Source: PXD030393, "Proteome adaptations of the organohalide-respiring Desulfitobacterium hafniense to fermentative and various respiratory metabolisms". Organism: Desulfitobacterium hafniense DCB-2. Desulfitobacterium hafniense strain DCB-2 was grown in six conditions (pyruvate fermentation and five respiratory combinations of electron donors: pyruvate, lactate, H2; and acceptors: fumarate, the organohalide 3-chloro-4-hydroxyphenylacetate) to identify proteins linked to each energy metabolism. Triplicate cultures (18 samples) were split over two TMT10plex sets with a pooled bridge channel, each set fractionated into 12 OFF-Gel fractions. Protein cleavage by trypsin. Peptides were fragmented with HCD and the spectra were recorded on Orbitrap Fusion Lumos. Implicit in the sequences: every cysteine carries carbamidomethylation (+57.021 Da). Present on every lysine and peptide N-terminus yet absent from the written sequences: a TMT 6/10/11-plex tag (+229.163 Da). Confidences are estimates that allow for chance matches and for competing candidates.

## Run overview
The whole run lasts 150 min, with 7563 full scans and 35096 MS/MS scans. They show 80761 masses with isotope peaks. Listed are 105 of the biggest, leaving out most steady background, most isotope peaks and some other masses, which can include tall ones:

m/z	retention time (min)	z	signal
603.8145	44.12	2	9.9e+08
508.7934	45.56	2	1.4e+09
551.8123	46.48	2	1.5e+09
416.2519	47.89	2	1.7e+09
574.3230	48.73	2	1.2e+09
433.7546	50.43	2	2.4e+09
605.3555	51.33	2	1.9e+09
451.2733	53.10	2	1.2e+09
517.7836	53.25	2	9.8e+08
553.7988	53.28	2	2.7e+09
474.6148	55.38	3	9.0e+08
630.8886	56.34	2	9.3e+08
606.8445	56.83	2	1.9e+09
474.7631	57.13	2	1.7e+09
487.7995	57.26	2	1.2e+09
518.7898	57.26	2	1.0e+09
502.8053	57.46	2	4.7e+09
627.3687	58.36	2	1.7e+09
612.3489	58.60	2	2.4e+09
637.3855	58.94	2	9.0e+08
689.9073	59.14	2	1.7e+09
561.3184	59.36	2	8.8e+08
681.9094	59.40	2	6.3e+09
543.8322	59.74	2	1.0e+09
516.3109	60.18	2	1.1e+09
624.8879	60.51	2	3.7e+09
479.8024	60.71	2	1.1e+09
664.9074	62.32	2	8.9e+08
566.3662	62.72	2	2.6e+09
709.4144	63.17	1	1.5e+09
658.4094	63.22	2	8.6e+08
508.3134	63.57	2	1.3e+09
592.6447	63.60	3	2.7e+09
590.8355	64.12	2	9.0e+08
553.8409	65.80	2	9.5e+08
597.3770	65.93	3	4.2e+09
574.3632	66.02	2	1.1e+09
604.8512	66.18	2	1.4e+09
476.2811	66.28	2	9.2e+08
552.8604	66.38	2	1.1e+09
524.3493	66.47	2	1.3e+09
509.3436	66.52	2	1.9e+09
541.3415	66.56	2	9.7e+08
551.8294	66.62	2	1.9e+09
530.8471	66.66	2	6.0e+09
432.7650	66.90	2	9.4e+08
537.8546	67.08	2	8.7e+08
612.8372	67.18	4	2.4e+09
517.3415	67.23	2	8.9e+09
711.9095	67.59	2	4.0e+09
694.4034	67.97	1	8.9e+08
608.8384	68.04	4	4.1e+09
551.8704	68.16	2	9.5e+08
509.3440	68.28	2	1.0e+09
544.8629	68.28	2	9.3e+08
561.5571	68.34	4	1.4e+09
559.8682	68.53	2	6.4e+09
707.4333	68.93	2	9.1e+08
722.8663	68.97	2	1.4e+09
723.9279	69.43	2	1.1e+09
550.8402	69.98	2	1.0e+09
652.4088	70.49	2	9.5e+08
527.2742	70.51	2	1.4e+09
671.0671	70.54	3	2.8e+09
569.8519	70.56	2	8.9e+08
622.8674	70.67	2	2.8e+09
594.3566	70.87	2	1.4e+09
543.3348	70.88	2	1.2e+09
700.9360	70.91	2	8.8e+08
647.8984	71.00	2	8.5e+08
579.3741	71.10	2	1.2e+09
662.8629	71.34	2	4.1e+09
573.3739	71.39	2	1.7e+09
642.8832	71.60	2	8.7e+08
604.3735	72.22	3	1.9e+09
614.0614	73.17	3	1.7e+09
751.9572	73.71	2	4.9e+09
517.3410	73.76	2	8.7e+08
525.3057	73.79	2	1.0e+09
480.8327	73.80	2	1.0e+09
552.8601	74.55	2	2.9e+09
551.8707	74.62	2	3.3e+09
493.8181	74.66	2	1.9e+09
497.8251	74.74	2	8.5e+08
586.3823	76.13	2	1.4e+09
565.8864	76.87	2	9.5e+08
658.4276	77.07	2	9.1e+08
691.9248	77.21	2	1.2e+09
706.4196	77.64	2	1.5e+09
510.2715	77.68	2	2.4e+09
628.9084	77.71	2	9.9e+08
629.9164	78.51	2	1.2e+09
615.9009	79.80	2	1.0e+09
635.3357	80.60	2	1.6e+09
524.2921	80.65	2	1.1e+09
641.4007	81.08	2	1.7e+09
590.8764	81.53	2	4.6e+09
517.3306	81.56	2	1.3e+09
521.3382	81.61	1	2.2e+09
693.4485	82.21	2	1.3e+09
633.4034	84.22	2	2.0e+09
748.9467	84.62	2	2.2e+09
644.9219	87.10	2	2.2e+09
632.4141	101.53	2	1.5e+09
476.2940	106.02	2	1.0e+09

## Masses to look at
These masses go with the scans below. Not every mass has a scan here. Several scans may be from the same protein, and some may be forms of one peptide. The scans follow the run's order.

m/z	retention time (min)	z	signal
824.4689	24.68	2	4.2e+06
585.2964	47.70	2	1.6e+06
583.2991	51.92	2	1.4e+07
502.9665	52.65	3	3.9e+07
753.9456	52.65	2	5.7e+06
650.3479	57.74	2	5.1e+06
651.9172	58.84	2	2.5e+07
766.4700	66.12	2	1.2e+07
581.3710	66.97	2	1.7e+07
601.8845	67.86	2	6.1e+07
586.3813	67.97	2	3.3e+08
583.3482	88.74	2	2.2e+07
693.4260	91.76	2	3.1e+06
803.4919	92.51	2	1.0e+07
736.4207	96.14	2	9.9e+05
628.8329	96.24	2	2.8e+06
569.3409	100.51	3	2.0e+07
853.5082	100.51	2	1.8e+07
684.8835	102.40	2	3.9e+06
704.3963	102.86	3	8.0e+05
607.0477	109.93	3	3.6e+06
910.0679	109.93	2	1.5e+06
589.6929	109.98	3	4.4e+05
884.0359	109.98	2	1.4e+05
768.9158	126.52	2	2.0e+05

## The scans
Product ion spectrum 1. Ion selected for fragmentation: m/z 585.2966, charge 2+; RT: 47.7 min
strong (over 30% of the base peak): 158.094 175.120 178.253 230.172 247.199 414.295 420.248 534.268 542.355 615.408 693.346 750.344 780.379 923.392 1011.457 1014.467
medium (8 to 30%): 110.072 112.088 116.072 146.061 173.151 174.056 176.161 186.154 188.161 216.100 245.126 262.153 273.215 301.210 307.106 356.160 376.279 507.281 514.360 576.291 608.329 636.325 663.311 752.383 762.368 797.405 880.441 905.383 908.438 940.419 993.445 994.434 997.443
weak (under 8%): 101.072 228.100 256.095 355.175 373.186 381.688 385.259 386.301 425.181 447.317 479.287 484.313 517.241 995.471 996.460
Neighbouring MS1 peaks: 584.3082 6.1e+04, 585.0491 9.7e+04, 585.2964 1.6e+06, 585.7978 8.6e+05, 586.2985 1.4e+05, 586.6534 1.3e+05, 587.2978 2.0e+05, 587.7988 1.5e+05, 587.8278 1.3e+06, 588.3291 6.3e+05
Identified fragments: 175.120 y1; 262.153 y2; 534.268 y5; 663.311 y6; 750.344 y7; 420.248 b1; 507.281 b2; 636.325 b3; 693.346 b4; 780.379 b5; 908.438 b6; 995.471 b7; 158.094 y1-NH3; 245.126 y2-NH3; 373.186 y3-NH3; 517.241 y5-NH3; 762.368 b5-H2O; 479.287 a2; 608.329 a3; 752.383 a5; 880.441 a6; 576.291 precursor-H2O++; 101.072 immonium Q; 112.088 immonium R-NH3; 230.172 cleaved tag
Peptide: W[Trp->Kynurenin]SEGSQSR (prob. 90%)

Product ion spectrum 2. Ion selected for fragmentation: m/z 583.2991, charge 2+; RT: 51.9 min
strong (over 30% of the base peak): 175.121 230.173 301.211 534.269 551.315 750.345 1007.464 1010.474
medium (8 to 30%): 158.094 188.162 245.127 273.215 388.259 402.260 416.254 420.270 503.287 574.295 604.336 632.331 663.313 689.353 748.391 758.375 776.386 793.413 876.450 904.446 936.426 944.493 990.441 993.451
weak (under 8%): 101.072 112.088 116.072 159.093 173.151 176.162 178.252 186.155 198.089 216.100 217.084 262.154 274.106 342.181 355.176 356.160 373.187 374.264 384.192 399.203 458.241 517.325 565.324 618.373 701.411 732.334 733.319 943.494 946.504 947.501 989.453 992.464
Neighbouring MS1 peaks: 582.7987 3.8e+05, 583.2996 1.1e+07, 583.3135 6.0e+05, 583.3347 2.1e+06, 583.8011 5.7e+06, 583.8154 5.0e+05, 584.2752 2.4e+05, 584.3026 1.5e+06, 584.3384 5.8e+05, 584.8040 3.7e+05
Compared with scan 1, this peptide measures about 4.00 Da lighter. The peaks in common include scan 1's y1, y2, y5, y6 and y7. Moved by the same mass: that scan's b1 to 416.254, b2 to 503.287, b3 to 632.331, b4 to 689.353, b5 to 776.386.
Identified fragments: 175.121 y1; 262.154 y2; 534.269 y5; 663.313 y6; 750.345 y7; 416.254 b1; 503.287 b2; 632.331 b3; 689.353 b4; 776.386 b5; 904.446 b6; 158.094 y1-NH3; 245.127 y2-NH3; 373.187 y3-NH3; 732.334 y7-H2O; 733.319 y7-NH3; 758.375 b5-H2O; 388.259 a1; 604.336 a3; 748.391 a5; 876.450 a6; 574.295 precursor-H2O++; 274.106 internal-SEG; 101.072 immonium Q; 112.088 immonium R-NH3; 159.093 immonium W; 230.173 cleaved tag
Peptide: WSEGSQSR (prob. 99%)

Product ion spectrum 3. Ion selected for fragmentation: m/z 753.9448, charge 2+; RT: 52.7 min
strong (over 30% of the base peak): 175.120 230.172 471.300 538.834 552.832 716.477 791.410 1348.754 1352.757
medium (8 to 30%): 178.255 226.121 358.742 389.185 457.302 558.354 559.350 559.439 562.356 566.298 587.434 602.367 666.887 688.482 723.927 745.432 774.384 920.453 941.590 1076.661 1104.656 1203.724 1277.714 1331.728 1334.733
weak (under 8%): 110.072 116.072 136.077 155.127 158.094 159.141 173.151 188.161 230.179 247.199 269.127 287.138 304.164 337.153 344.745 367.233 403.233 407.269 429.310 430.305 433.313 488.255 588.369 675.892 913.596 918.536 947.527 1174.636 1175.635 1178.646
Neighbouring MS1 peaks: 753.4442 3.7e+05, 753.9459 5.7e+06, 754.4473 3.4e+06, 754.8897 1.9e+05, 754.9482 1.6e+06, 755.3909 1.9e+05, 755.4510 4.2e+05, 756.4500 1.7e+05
Identified fragments: 175.120 y1; 304.164 y2; 403.233 y3; 566.298 y4; 791.410 y6; 920.453 y7; 587.434 b1; 716.477 b2; 941.590 b4; 471.300 b4++; 1104.656 b5; 552.832 b5++; 1203.724 b6; 602.367 b6++; 666.887 b7++; 158.094 y1-NH3; 287.138 y2-NH3; 774.384 y6-NH3; 559.439 a1; 688.482 a2; 913.596 a4; 1076.661 a5; 745.432 precursor-NH3++; 226.121 internal-PQ; 389.185 internal-PQY; 488.255 internal-PQYV; 136.077 immonium Y; 230.172 cleaved tag
Peptide: KEPQYVER (prob. 99%)

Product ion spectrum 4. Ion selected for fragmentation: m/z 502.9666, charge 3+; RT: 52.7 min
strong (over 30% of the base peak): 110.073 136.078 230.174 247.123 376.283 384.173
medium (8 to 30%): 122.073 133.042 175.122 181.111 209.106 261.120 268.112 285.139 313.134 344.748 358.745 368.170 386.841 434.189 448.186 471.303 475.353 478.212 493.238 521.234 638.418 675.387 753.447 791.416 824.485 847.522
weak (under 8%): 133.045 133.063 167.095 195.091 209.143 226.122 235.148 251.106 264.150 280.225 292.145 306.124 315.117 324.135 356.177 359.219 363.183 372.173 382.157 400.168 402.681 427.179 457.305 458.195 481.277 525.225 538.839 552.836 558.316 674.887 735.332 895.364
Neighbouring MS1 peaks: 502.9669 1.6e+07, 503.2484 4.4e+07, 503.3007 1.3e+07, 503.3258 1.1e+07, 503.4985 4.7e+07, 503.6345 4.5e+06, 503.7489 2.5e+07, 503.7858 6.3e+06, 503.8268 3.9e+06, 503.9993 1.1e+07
The same neutral mass as scan 3, at another charge and at about the same time. Shared peaks include scan 3's b4++, b5++, y1 and y6.
Identified fragments: 175.122 y1; 791.416 y6; 358.745 b2++; 471.303 b4++; 552.836 b5++; 136.078 immonium Y; 230.174 cleaved tag
Peptide: KEPQYVER (prob. 90%)

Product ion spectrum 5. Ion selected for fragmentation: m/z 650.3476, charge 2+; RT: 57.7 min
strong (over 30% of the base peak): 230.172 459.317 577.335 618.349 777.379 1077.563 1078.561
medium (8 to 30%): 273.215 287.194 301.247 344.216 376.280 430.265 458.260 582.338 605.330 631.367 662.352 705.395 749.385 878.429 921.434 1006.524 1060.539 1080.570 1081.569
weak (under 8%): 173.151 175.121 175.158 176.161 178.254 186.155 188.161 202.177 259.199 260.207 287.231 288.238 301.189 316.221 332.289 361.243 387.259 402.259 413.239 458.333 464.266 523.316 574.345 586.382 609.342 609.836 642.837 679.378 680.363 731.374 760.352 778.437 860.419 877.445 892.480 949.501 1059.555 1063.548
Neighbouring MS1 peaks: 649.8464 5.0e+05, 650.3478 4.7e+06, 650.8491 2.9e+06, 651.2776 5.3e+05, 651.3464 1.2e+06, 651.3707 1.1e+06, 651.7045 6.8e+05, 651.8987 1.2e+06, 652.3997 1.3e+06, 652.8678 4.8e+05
Identified fragments: 376.280 y1; 523.316 y2; 287.194 b1; 344.216 b2; 458.260 b3; 605.330 b4; 662.352 b5; 777.379 b6; 459.317 y2-CH4SO; 574.345 y3-CH4SO; 631.367 y4-CH4SO; 778.437 y5-CH4SO; 892.480 y6-CH4SO; 949.501 y7-CH4SO; 760.352 b6-NH3; 860.419 b7-CH4SO; 259.199 a1; 316.221 a2; 430.265 a3; 577.335 a4; 749.385 a6; 618.349 precursor-CH4SO++; 230.172 cleaved tag
Peptide: GGNFGDM[Oxidation]K (prob. 90%)

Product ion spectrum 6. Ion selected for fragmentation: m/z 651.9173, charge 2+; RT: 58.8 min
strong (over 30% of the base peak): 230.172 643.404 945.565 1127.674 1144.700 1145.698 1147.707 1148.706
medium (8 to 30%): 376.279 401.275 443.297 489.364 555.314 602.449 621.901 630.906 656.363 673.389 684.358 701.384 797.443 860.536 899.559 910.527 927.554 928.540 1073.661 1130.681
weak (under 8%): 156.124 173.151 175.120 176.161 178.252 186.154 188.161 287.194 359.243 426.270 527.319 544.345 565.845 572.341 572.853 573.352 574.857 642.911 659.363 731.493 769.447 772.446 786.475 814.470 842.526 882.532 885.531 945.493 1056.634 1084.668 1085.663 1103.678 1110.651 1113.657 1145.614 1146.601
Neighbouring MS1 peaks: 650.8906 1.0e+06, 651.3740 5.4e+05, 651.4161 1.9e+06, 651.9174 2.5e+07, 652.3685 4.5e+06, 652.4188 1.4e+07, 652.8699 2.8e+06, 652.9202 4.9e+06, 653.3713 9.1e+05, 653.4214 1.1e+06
Identified fragments: 376.279 y1; 489.364 y2; 602.449 y3; 731.493 y4; 860.536 y5; 287.194 b1; 443.297 b2; 572.341 b3; 701.384 b4; 814.470 b5; 927.554 b6; 842.526 y5-H2O; 426.270 b2-NH3; 555.314 b3-NH3; 684.358 b4-NH3; 797.443 b5-NH3; 910.527 b6-NH3; 544.345 a3; 673.389 a4; 786.475 a5; 899.559 a6; 642.911 precursor-H2O++; 643.404 precursor-NH3++; 230.172 cleaved tag
Peptide: GREEILK (prob. 65%); alternatively GREELIK (prob. 30%)

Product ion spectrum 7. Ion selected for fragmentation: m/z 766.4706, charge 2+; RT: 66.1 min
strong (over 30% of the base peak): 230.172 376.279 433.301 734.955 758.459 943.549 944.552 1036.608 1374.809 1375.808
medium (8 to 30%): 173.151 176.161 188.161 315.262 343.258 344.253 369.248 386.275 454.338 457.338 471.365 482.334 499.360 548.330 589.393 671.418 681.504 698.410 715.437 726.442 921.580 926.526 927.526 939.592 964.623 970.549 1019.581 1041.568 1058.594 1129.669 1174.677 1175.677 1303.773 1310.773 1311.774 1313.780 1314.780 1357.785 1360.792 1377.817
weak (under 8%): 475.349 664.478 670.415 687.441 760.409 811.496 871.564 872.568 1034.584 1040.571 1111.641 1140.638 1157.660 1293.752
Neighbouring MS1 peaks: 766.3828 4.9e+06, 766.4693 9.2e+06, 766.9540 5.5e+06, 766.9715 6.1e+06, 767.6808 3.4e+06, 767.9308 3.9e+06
Identified fragments: 376.279 y1; 475.349 y2; 589.393 y3; 343.258 b1; 499.360 b2; 715.437 b4; 943.549 b6; 457.338 y2-H2O; 482.334 b2-NH3; 698.410 b4-NH3; 811.496 b5-NH3; 926.526 b6-NH3; 1040.571 b7-NH3; 315.262 a1; 471.365 a2; 687.441 a4; 230.172 cleaved tag
Peptide: LRSEIDNVK (prob. 99%)

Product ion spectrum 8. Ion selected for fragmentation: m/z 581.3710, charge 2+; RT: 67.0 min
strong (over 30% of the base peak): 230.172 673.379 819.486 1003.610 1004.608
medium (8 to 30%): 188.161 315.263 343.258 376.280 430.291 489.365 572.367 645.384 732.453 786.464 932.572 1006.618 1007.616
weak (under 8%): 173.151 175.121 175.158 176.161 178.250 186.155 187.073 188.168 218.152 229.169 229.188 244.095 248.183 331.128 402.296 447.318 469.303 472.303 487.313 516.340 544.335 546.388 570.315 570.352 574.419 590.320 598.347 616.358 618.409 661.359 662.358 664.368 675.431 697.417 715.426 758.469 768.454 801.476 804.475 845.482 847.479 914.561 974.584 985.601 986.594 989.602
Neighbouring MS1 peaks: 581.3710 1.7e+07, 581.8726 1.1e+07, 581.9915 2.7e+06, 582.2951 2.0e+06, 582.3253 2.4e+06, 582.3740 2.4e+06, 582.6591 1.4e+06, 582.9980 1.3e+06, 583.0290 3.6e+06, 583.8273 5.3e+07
Identified fragments: 376.280 y1; 489.365 y2; 618.409 y3; 675.431 y4; 732.453 y5; 819.486 y6; 343.258 b1; 430.291 b2; 487.313 b3; 544.335 b4; 673.379 b5; 786.464 b6; 715.426 y5-NH3; 801.476 y6-H2O; 469.303 b3-H2O; 768.454 b6-H2O; 315.263 a1; 402.296 a2; 516.340 a4; 645.384 a5; 758.469 a6; 572.367 precursor-H2O++; 244.095 internal-GGE; 331.128 internal-SGGE; 230.172 cleaved tag
Peptide: ISGGEIK (prob. 99%)

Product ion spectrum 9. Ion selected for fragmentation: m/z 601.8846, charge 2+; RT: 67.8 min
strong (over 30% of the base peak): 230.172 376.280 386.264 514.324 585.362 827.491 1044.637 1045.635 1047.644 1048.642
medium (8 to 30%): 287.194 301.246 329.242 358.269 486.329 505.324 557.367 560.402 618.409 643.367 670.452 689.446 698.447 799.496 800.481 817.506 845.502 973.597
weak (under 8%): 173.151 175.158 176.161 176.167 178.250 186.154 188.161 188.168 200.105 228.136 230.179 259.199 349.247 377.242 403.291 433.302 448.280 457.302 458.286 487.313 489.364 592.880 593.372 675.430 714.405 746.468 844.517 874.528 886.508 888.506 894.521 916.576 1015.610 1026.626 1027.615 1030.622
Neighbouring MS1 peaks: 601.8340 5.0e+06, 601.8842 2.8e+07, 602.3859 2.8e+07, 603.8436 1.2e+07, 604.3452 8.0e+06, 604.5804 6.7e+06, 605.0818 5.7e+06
Identified fragments: 376.280 y1; 505.324 y2; 618.409 y3; 689.446 y4; 817.506 y5; 916.576 y6; 287.194 b1; 386.264 b2; 514.324 b3; 585.362 b4; 698.447 b5; 827.491 b6; 487.313 y2-H2O; 799.496 y5-H2O; 800.481 y5-NH3; 259.199 a1; 358.269 a2; 486.329 a3; 557.367 a4; 670.452 a5; 592.880 precursor-H2O++; 593.372 precursor-NH3++; 200.105 internal-QA; 228.136 internal-VQ; 230.172 cleaved tag
Peptide: GVQALEK (prob. 99%)

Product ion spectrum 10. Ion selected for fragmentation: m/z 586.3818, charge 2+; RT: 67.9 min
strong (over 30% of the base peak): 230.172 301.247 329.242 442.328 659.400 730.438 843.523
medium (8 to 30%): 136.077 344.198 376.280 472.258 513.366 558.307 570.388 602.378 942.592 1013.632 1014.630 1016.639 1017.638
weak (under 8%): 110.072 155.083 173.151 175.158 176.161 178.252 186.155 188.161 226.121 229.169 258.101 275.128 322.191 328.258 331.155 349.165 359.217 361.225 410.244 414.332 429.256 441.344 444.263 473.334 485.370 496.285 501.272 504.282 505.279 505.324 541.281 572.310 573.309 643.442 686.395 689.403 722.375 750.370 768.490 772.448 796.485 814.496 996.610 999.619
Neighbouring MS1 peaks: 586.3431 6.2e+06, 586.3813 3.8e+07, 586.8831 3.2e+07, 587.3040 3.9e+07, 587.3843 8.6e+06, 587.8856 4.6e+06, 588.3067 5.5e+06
Identified fragments: 376.280 y1; 505.324 y2; 602.378 y3; 659.400 y4; 730.438 y5; 843.523 y6; 329.242 b1; 442.328 b2; 513.366 b3; 570.388 b4; 796.485 b6; 301.247 a1; 414.332 a2; 485.370 a3; 768.490 a6; 155.083 internal-GP; 226.121 internal-AGP; 230.172 cleaved tag
Peptide: VIAGPEK (prob. 99%)

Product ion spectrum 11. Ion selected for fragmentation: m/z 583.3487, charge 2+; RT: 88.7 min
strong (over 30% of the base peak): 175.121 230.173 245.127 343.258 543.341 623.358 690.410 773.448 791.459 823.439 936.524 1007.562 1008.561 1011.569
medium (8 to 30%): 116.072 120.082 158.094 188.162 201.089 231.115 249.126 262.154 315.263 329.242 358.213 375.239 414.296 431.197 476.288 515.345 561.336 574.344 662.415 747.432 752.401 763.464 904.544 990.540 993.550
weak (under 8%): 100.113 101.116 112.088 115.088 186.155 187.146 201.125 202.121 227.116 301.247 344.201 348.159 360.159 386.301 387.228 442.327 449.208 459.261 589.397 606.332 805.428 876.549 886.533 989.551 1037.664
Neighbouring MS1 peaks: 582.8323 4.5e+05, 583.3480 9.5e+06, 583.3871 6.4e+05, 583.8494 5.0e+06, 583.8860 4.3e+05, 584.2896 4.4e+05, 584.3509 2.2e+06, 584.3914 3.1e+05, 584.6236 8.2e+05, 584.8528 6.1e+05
Identified fragments: 175.121 y1; 262.154 y2; 375.239 y3; 476.288 y4; 623.358 y5; 752.401 y6; 823.439 y7; 343.258 b1; 414.296 b2; 543.341 b3; 690.410 b4; 791.459 b5; 904.544 b6; 158.094 y1-NH3; 245.127 y2-NH3; 358.213 y3-NH3; 459.261 y4-NH3; 606.332 y5-NH3; 805.428 y7-H2O; 773.448 b5-H2O; 886.533 b6-H2O; 315.263 a1; 386.301 a2; 515.345 a3; 662.415 a4; 763.464 a5; 876.549 a6; 574.344 precursor-H2O++; 201.089 internal-AE; 201.125 internal-LS; 231.115 internal-FT-H2O; 249.126 internal-FT; 348.159 internal-AEF; 449.208 internal-AEFT; 112.088 immonium R-NH3; 120.082 immonium F; 230.173 cleaved tag
Peptide: LAEFTLSR (prob. 99%)

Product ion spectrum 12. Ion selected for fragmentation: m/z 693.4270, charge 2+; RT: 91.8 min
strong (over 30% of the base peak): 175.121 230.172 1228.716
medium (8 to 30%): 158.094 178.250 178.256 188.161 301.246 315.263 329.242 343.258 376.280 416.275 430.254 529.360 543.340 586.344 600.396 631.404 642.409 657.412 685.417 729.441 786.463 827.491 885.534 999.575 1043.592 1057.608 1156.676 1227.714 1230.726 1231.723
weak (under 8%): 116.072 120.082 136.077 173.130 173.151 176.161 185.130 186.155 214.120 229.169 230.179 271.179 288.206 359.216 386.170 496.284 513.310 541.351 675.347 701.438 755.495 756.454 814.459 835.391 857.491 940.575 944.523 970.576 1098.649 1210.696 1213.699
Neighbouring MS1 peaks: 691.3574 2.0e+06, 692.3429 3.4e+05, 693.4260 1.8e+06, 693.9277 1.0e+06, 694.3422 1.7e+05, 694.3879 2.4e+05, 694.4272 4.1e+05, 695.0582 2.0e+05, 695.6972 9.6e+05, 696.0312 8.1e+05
Identified fragments: 175.121 y1; 288.206 y2; 657.412 y6; 857.491 y8; 970.576 y9; 1057.608 y10; 329.242 b1; 416.275 b2; 529.360 b3; 600.396 b4; 729.441 b5; 786.463 b6; 885.534 b7; 999.575 b8; 1098.649 b9; 158.094 y1-NH3; 271.179 y2-NH3; 301.246 a1; 230.172 cleaved tag
Peptide: VSLAEGVNVLR (prob. 99%)

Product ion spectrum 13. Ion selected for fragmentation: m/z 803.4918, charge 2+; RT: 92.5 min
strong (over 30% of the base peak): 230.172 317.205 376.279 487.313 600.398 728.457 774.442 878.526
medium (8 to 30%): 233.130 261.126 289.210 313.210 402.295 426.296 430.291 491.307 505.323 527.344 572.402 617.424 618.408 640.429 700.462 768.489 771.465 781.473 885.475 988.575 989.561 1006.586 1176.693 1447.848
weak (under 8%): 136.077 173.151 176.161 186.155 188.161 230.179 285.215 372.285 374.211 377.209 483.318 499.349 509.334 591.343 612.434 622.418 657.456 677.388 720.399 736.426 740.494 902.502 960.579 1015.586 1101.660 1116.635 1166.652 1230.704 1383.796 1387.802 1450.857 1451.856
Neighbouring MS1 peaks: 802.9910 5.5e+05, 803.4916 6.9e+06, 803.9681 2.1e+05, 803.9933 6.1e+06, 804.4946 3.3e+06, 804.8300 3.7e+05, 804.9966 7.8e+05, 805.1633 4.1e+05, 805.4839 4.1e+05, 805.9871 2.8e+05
Identified fragments: 376.279 y1; 505.323 y2; 618.408 y3; 781.473 y4; 878.526 y5; 1006.586 y6; 1176.693 y8; 317.205 b1; 430.291 b2; 487.313 b3; 600.398 b4; 728.457 b5; 988.575 b7; 1101.660 b8; 1230.704 b9; 989.561 y6-NH3; 289.210 a1; 402.295 a2; 572.402 a4; 700.462 a5; 960.579 a7; 233.130 internal-PY-CO; 261.126 internal-PY; 374.211 internal-PYL; 136.077 immonium Y; 230.172 cleaved tag
Peptide: SIGIQPYLEK (prob. 99%)

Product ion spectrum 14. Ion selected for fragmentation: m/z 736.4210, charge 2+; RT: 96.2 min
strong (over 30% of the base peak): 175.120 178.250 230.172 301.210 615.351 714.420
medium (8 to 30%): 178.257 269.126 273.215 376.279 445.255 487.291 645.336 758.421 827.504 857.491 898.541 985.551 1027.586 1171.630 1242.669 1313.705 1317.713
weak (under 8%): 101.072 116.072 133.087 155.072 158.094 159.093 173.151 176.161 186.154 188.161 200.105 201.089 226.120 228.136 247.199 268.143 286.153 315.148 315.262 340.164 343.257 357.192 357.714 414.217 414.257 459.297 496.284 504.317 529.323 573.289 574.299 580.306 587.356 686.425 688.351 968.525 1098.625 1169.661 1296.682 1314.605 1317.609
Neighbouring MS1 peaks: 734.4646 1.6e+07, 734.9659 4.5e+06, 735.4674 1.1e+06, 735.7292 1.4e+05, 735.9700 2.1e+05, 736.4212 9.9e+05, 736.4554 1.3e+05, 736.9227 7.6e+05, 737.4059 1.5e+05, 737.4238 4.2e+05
Identified fragments: 175.120 y1; 445.255 y4; 574.299 y5; 645.336 y6; 758.421 y7; 857.491 y8; 985.551 y9; 1171.630 y10; 301.210 b1; 487.291 b2; 615.351 b3; 714.420 b4; 827.504 b5; 898.541 b6; 1027.586 b7; 1098.625 b8; 1169.661 b9; 158.094 y1-NH3; 286.153 y2-NH3; 357.192 y3-NH3; 968.525 y9-NH3; 273.215 a1; 459.297 a2; 587.356 a3; 686.425 a4; 200.105 internal-AQ; 201.089 internal-AE; 228.136 internal-QV; 315.148 internal-WQ; 414.217 internal-WQV; 101.072 immonium Q; 159.093 immonium W; 230.172 cleaved tag
Peptide: AWQVLAEAAQR (prob. 99%)

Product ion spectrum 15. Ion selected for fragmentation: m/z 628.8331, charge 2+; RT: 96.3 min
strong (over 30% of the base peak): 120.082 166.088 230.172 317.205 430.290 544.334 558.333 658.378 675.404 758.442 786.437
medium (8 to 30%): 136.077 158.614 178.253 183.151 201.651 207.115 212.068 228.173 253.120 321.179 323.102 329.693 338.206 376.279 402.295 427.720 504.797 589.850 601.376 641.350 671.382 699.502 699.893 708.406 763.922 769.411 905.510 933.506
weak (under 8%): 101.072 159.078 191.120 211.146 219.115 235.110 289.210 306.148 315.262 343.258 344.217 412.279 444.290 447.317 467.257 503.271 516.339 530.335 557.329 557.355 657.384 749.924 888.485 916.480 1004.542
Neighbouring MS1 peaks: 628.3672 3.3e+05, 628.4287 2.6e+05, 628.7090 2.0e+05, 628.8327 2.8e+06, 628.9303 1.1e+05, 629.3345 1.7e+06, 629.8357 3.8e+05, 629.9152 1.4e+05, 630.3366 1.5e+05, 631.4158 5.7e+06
Identified fragments: 166.088 y1; 253.120 y2; 317.205 b1; 430.290 b2; 544.334 b3; 658.378 b4; 786.437 b5; 933.506 b6; 1004.542 b7; 235.110 y2-H2O; 306.148 y3-H2O; 412.279 b2-H2O; 641.350 b4-NH3; 769.411 b5-NH3; 916.480 b6-NH3; 289.210 a1; 402.295 a2; 516.339 a3; 758.442 a5; 905.510 a6; 159.078 internal-AS; 191.120 internal-FA-CO; 219.115 internal-FA; 101.072 immonium Q; 120.082 immonium F; 230.172 cleaved tag
Peptide: SLNNQFASF (prob. 99%)

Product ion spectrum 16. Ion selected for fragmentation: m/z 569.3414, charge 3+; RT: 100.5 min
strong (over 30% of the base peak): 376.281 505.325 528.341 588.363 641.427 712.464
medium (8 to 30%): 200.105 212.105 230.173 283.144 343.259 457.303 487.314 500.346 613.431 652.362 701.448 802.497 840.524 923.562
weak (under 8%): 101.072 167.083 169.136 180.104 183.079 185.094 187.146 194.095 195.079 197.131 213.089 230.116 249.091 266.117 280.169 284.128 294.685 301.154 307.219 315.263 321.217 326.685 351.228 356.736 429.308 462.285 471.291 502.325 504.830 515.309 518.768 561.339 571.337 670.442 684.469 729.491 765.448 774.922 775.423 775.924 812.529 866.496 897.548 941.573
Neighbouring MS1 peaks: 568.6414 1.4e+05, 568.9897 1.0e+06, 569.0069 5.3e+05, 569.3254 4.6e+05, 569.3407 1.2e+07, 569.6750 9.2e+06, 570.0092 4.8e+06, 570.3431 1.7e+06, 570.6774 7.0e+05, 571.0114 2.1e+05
Identified fragments: 376.281 y1; 505.325 y2; 652.362 y3; 326.685 y3++; 765.448 y4; 866.496 y5; 343.259 b1; 457.303 b2; 528.341 b3; 641.427 b4; 712.464 b5; 840.524 b6; 941.573 b7; 487.314 y2-H2O; 588.363 y3-CH4SO; 294.685 y3-CH4SO++; 701.448 y4-CH4SO; 802.497 y5-CH4SO; 923.562 b7-H2O; 315.263 a1; 429.308 a2; 500.346 a3; 613.431 a4; 684.469 a5; 812.529 a6; 200.105 internal-AQ; 212.105 internal-QT-H2O; 230.116 internal-QT; 283.144 internal-AQT-H2O; 301.154 internal-AQT; 101.072 immonium Q; 230.173 cleaved tag
Peptide: LNAIAQTLM[Oxidation]EK (prob. 99%)

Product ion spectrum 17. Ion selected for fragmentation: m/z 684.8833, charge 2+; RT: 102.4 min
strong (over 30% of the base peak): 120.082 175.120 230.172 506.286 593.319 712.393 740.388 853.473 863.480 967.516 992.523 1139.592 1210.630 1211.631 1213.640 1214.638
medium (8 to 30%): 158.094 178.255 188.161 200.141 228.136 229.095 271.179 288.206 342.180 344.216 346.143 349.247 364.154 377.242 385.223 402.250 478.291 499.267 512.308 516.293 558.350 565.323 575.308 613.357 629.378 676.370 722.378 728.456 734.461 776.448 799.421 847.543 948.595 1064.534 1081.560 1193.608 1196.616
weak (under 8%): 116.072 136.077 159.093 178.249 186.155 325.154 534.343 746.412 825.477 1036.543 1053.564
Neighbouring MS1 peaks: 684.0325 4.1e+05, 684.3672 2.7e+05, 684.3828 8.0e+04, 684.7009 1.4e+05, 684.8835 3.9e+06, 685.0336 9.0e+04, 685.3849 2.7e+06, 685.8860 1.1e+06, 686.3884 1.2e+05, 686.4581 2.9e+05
Identified fragments: 175.120 y1; 288.206 y2; 402.250 y3; 516.293 y4; 629.378 y5; 776.448 y6; 863.480 y7; 992.523 y8; 377.242 b1; 506.286 b2; 593.319 b3; 740.388 b4; 853.473 b5; 967.516 b6; 1081.560 b7; 158.094 y1-NH3; 271.179 y2-NH3; 385.223 y3-NH3; 499.267 y4-NH3; 575.308 b3-H2O; 722.378 b4-H2O; 1064.534 b7-NH3; 349.247 a1; 478.291 a2; 565.323 a3; 712.393 a4; 825.477 a5; 1053.564 a7; 676.370 precursor-NH3++; 200.141 internal-IN-CO; 228.136 internal-IN; 229.095 internal-NN; 342.180 internal-INN; 346.143 internal-ESF-H2O; 364.154 internal-ESF; 120.082 immonium F; 230.172 cleaved tag
Peptide: FESFINNLR (prob. 99%)

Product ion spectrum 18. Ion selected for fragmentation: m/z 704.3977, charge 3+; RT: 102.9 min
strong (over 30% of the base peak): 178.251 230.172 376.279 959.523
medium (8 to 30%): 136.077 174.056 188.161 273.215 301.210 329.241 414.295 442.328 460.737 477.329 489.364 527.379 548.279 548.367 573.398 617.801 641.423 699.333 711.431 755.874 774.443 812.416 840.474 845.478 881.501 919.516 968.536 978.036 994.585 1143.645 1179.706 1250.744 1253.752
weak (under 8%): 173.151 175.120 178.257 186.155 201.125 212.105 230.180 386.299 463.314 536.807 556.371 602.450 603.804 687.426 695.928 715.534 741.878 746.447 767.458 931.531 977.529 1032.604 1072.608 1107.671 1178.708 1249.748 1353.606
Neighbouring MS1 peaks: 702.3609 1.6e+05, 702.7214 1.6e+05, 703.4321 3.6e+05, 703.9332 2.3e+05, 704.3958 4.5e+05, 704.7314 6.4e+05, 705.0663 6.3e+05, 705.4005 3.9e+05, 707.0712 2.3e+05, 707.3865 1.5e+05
Identified fragments: 376.279 y1; 477.329 y2; 548.367 y3; 711.431 y4; 840.474 y5; 968.536 y6; 329.241 b1; 442.328 b2; 556.371 b4; 774.443 b5; 845.478 b6; 959.523 b7; 1072.608 b8; 1143.645 b9; 746.447 a5; 931.531 a7; 136.077 immonium Y; 230.172 cleaved tag
Peptide: VLGGW[Dioxidation]ANIAQEYATK (prob. 90%)

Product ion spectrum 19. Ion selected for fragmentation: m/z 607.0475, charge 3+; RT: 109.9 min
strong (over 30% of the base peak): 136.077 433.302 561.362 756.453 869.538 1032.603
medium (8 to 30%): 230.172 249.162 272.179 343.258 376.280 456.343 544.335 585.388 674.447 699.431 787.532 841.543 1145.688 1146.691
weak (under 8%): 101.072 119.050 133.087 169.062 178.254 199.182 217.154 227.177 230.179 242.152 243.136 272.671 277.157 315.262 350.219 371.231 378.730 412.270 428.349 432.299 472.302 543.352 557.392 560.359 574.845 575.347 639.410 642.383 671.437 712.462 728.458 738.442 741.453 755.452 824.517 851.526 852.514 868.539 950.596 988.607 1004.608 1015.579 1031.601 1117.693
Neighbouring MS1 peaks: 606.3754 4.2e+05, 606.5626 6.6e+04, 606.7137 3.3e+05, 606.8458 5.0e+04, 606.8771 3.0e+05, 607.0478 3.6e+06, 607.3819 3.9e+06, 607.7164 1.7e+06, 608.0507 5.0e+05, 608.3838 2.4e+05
Identified fragments: 376.280 y1; 433.302 y2; 217.154 y2++; 561.362 y3; 674.447 y4; 787.532 y5; 950.596 y6; 343.258 b1; 456.343 b2; 585.388 b3; 699.431 b4; 756.453 b5; 869.538 b6; 1032.603 b7; 1145.688 b8; 543.352 y3-H2O; 544.335 y3-NH3; 272.671 y3-NH3++; 738.442 b5-H2O; 851.526 b6-H2O; 852.514 b6-NH3; 1015.579 b7-NH3; 315.262 a1; 428.349 a2; 557.392 a3; 671.437 a4; 728.458 a5; 841.543 a6; 1004.608 a7; 1117.693 a8; 199.182 internal-LI-CO; 227.177 internal-LI; 242.152 internal-IQ; 243.136 internal-IE; 249.162 internal-IY-CO; 277.157 internal-IY; 101.072 immonium Q; 136.077 immonium Y; 230.172 cleaved tag; 1146.691 b8 isotope
Peptide: LIENGIYLIQGK (prob. 99%)

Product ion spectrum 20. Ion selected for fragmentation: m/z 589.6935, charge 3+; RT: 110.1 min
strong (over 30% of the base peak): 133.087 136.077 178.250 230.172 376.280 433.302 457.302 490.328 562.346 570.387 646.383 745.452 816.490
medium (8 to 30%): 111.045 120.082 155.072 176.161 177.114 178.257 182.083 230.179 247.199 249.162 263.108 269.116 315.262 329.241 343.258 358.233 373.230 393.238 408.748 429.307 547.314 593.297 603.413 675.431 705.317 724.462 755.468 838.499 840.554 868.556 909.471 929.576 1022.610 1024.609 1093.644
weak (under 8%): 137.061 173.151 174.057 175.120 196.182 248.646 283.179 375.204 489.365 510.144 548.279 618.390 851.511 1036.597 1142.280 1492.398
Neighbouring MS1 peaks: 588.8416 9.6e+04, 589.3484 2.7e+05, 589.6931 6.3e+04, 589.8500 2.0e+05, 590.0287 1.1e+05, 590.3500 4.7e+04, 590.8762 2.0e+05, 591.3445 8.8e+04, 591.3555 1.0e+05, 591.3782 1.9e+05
Identified fragments: 376.280 y1; 433.302 y2; 562.346 y3; 675.431 y4; 838.499 y5; 1022.610 y7; 393.238 b1; 547.314 b3; 646.383 b4; 745.452 b5; 816.490 b6; 929.576 b7; 618.390 a4; 136.077 immonium Y; 230.172 cleaved tag
Peptide: YPGVVAIYLEGK (prob. 99%)

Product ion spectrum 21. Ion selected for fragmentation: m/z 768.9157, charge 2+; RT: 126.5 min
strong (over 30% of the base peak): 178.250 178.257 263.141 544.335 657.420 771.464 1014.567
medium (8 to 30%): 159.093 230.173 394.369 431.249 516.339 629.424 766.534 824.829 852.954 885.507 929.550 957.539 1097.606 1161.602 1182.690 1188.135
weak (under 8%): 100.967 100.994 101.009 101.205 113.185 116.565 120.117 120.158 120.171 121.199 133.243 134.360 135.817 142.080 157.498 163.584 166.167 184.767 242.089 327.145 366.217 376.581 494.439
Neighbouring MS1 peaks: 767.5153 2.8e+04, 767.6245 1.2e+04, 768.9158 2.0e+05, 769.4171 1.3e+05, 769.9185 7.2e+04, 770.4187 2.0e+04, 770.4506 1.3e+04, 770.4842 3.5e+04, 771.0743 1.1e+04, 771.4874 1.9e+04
Identified fragments: 263.141 y2; 431.249 b2; 544.335 b3; 657.420 b4; 771.464 b5; 957.539 b6; 1014.567 b7; 1161.602 b8; 1097.606 b8-CH4SO; 516.339 a3; 629.424 a4; 929.550 a6; 159.093 immonium W; 230.173 cleaved tag
Peptide: SNLINWGM[Oxidation]LPF (prob. 99%)

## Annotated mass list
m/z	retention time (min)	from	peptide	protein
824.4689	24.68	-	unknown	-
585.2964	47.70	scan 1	W[Trp->Kynurenin]SEGSQSR	GmrSD restriction endonucleases N-terminal domain-containing protein (B8FVS2)
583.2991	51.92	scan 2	WSEGSQSR	GmrSD restriction endonucleases N-terminal domain-containing protein (B8FVS2)
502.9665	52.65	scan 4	KEPQYVER	Aconitate hydratase domain protein (B8FZW9)
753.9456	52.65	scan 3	KEPQYVER	Aconitate hydratase domain protein (B8FZW9)
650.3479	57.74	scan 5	GGNFGDM[Oxidation]K	Dockerin type 1 (B8FTA4)
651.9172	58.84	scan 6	GREEILK (I or L uncertain)	ftsH
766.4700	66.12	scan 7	LRSEIDNVK	KRT1 of Homo sapiens (or a close relative), a contaminant
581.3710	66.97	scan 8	ISGGEIK	Dockerin type 1 (B8FTA4)
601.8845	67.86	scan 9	GVQALEK	Aconitate hydratase domain protein (B8FZW9)
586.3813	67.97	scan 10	VIAGPEK	ftsH
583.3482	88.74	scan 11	LAEFTLSR	Aconitate hydratase domain protein (B8FZW9)
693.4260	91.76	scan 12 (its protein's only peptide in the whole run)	VSLAEGVNVLR	Aldo/keto reductase (B8FQC0) (rests on one peptide)
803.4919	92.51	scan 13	SIGIQPYLEK	GmrSD restriction endonucleases N-terminal domain-containing protein (B8FVS2)
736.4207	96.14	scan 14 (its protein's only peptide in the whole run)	AWQVLAEAAQR	SAM-dependent methyltransferase (B8FWE5) (rests on one peptide)
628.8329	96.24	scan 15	SLNNQFASF	KRT1 of Homo sapiens (or a close relative), a contaminant
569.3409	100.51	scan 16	LNAIAQTLM[Oxidation]EK	ftsH
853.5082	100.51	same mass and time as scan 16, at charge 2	LNAIAQTLM[Oxidation]EK	ftsH
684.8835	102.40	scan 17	FESFINNLR	KRT1 of Homo sapiens (or a close relative), a contaminant
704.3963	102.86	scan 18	VLGGW[Dioxidation]ANIAQEYATK	Aconitate hydratase domain protein (B8FZW9)
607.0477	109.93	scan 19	LIENGIYLIQGK	Aconitate hydratase domain protein (B8FZW9)
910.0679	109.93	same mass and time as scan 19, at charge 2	LIENGIYLIQGK	Aconitate hydratase domain protein (B8FZW9)
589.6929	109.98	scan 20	YPGVVAIYLEGK	Aconitate hydratase domain protein (B8FZW9)
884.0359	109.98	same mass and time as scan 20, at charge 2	YPGVVAIYLEGK	Aconitate hydratase domain protein (B8FZW9)
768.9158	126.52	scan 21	SNLINWGM[Oxidation]LPF	Aconitate hydratase domain protein (B8FZW9)

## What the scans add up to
- Scans 1, 2 and 13: 2 peptides of GmrSD restriction endonucleases N-terminal domain-containing protein (Dhaf_0643, B8FVS2). These scans cover residues 51-58 and 310-319 of its 374 residues.
- Scans 3, 4, 9, 11, 18, 19, 20 and 21: 7 peptides of Aconitate hydratase domain protein (Dhaf_1133, B8FZW9). These scans cover residues 4-15, 200-211, 590-605, 608-614, 683-697 and 701-711 of its 783 residues.
- Scans 5 and 8: 2 peptides of Dockerin type 1 (Dhaf_2307, B8FTA4). These scans cover residues 463-469 and 623-630 of its 644 residues.
- Scans 6, 10 and 16: 3 peptides of ATP-dependent zinc metalloprotease FtsH (ftsH, B8FZD0). These scans cover residues 331-337, 397-403 and 574-584 of its 657 residues.
- Scans 7, 15 and 17: 3 peptides of Keratin, type II cytoskeletal 1 (KRT1, P04264, Homo sapiens), a common contaminant. These scans cover residues 186-194, 231-239 and 408-416 of its 644 residues.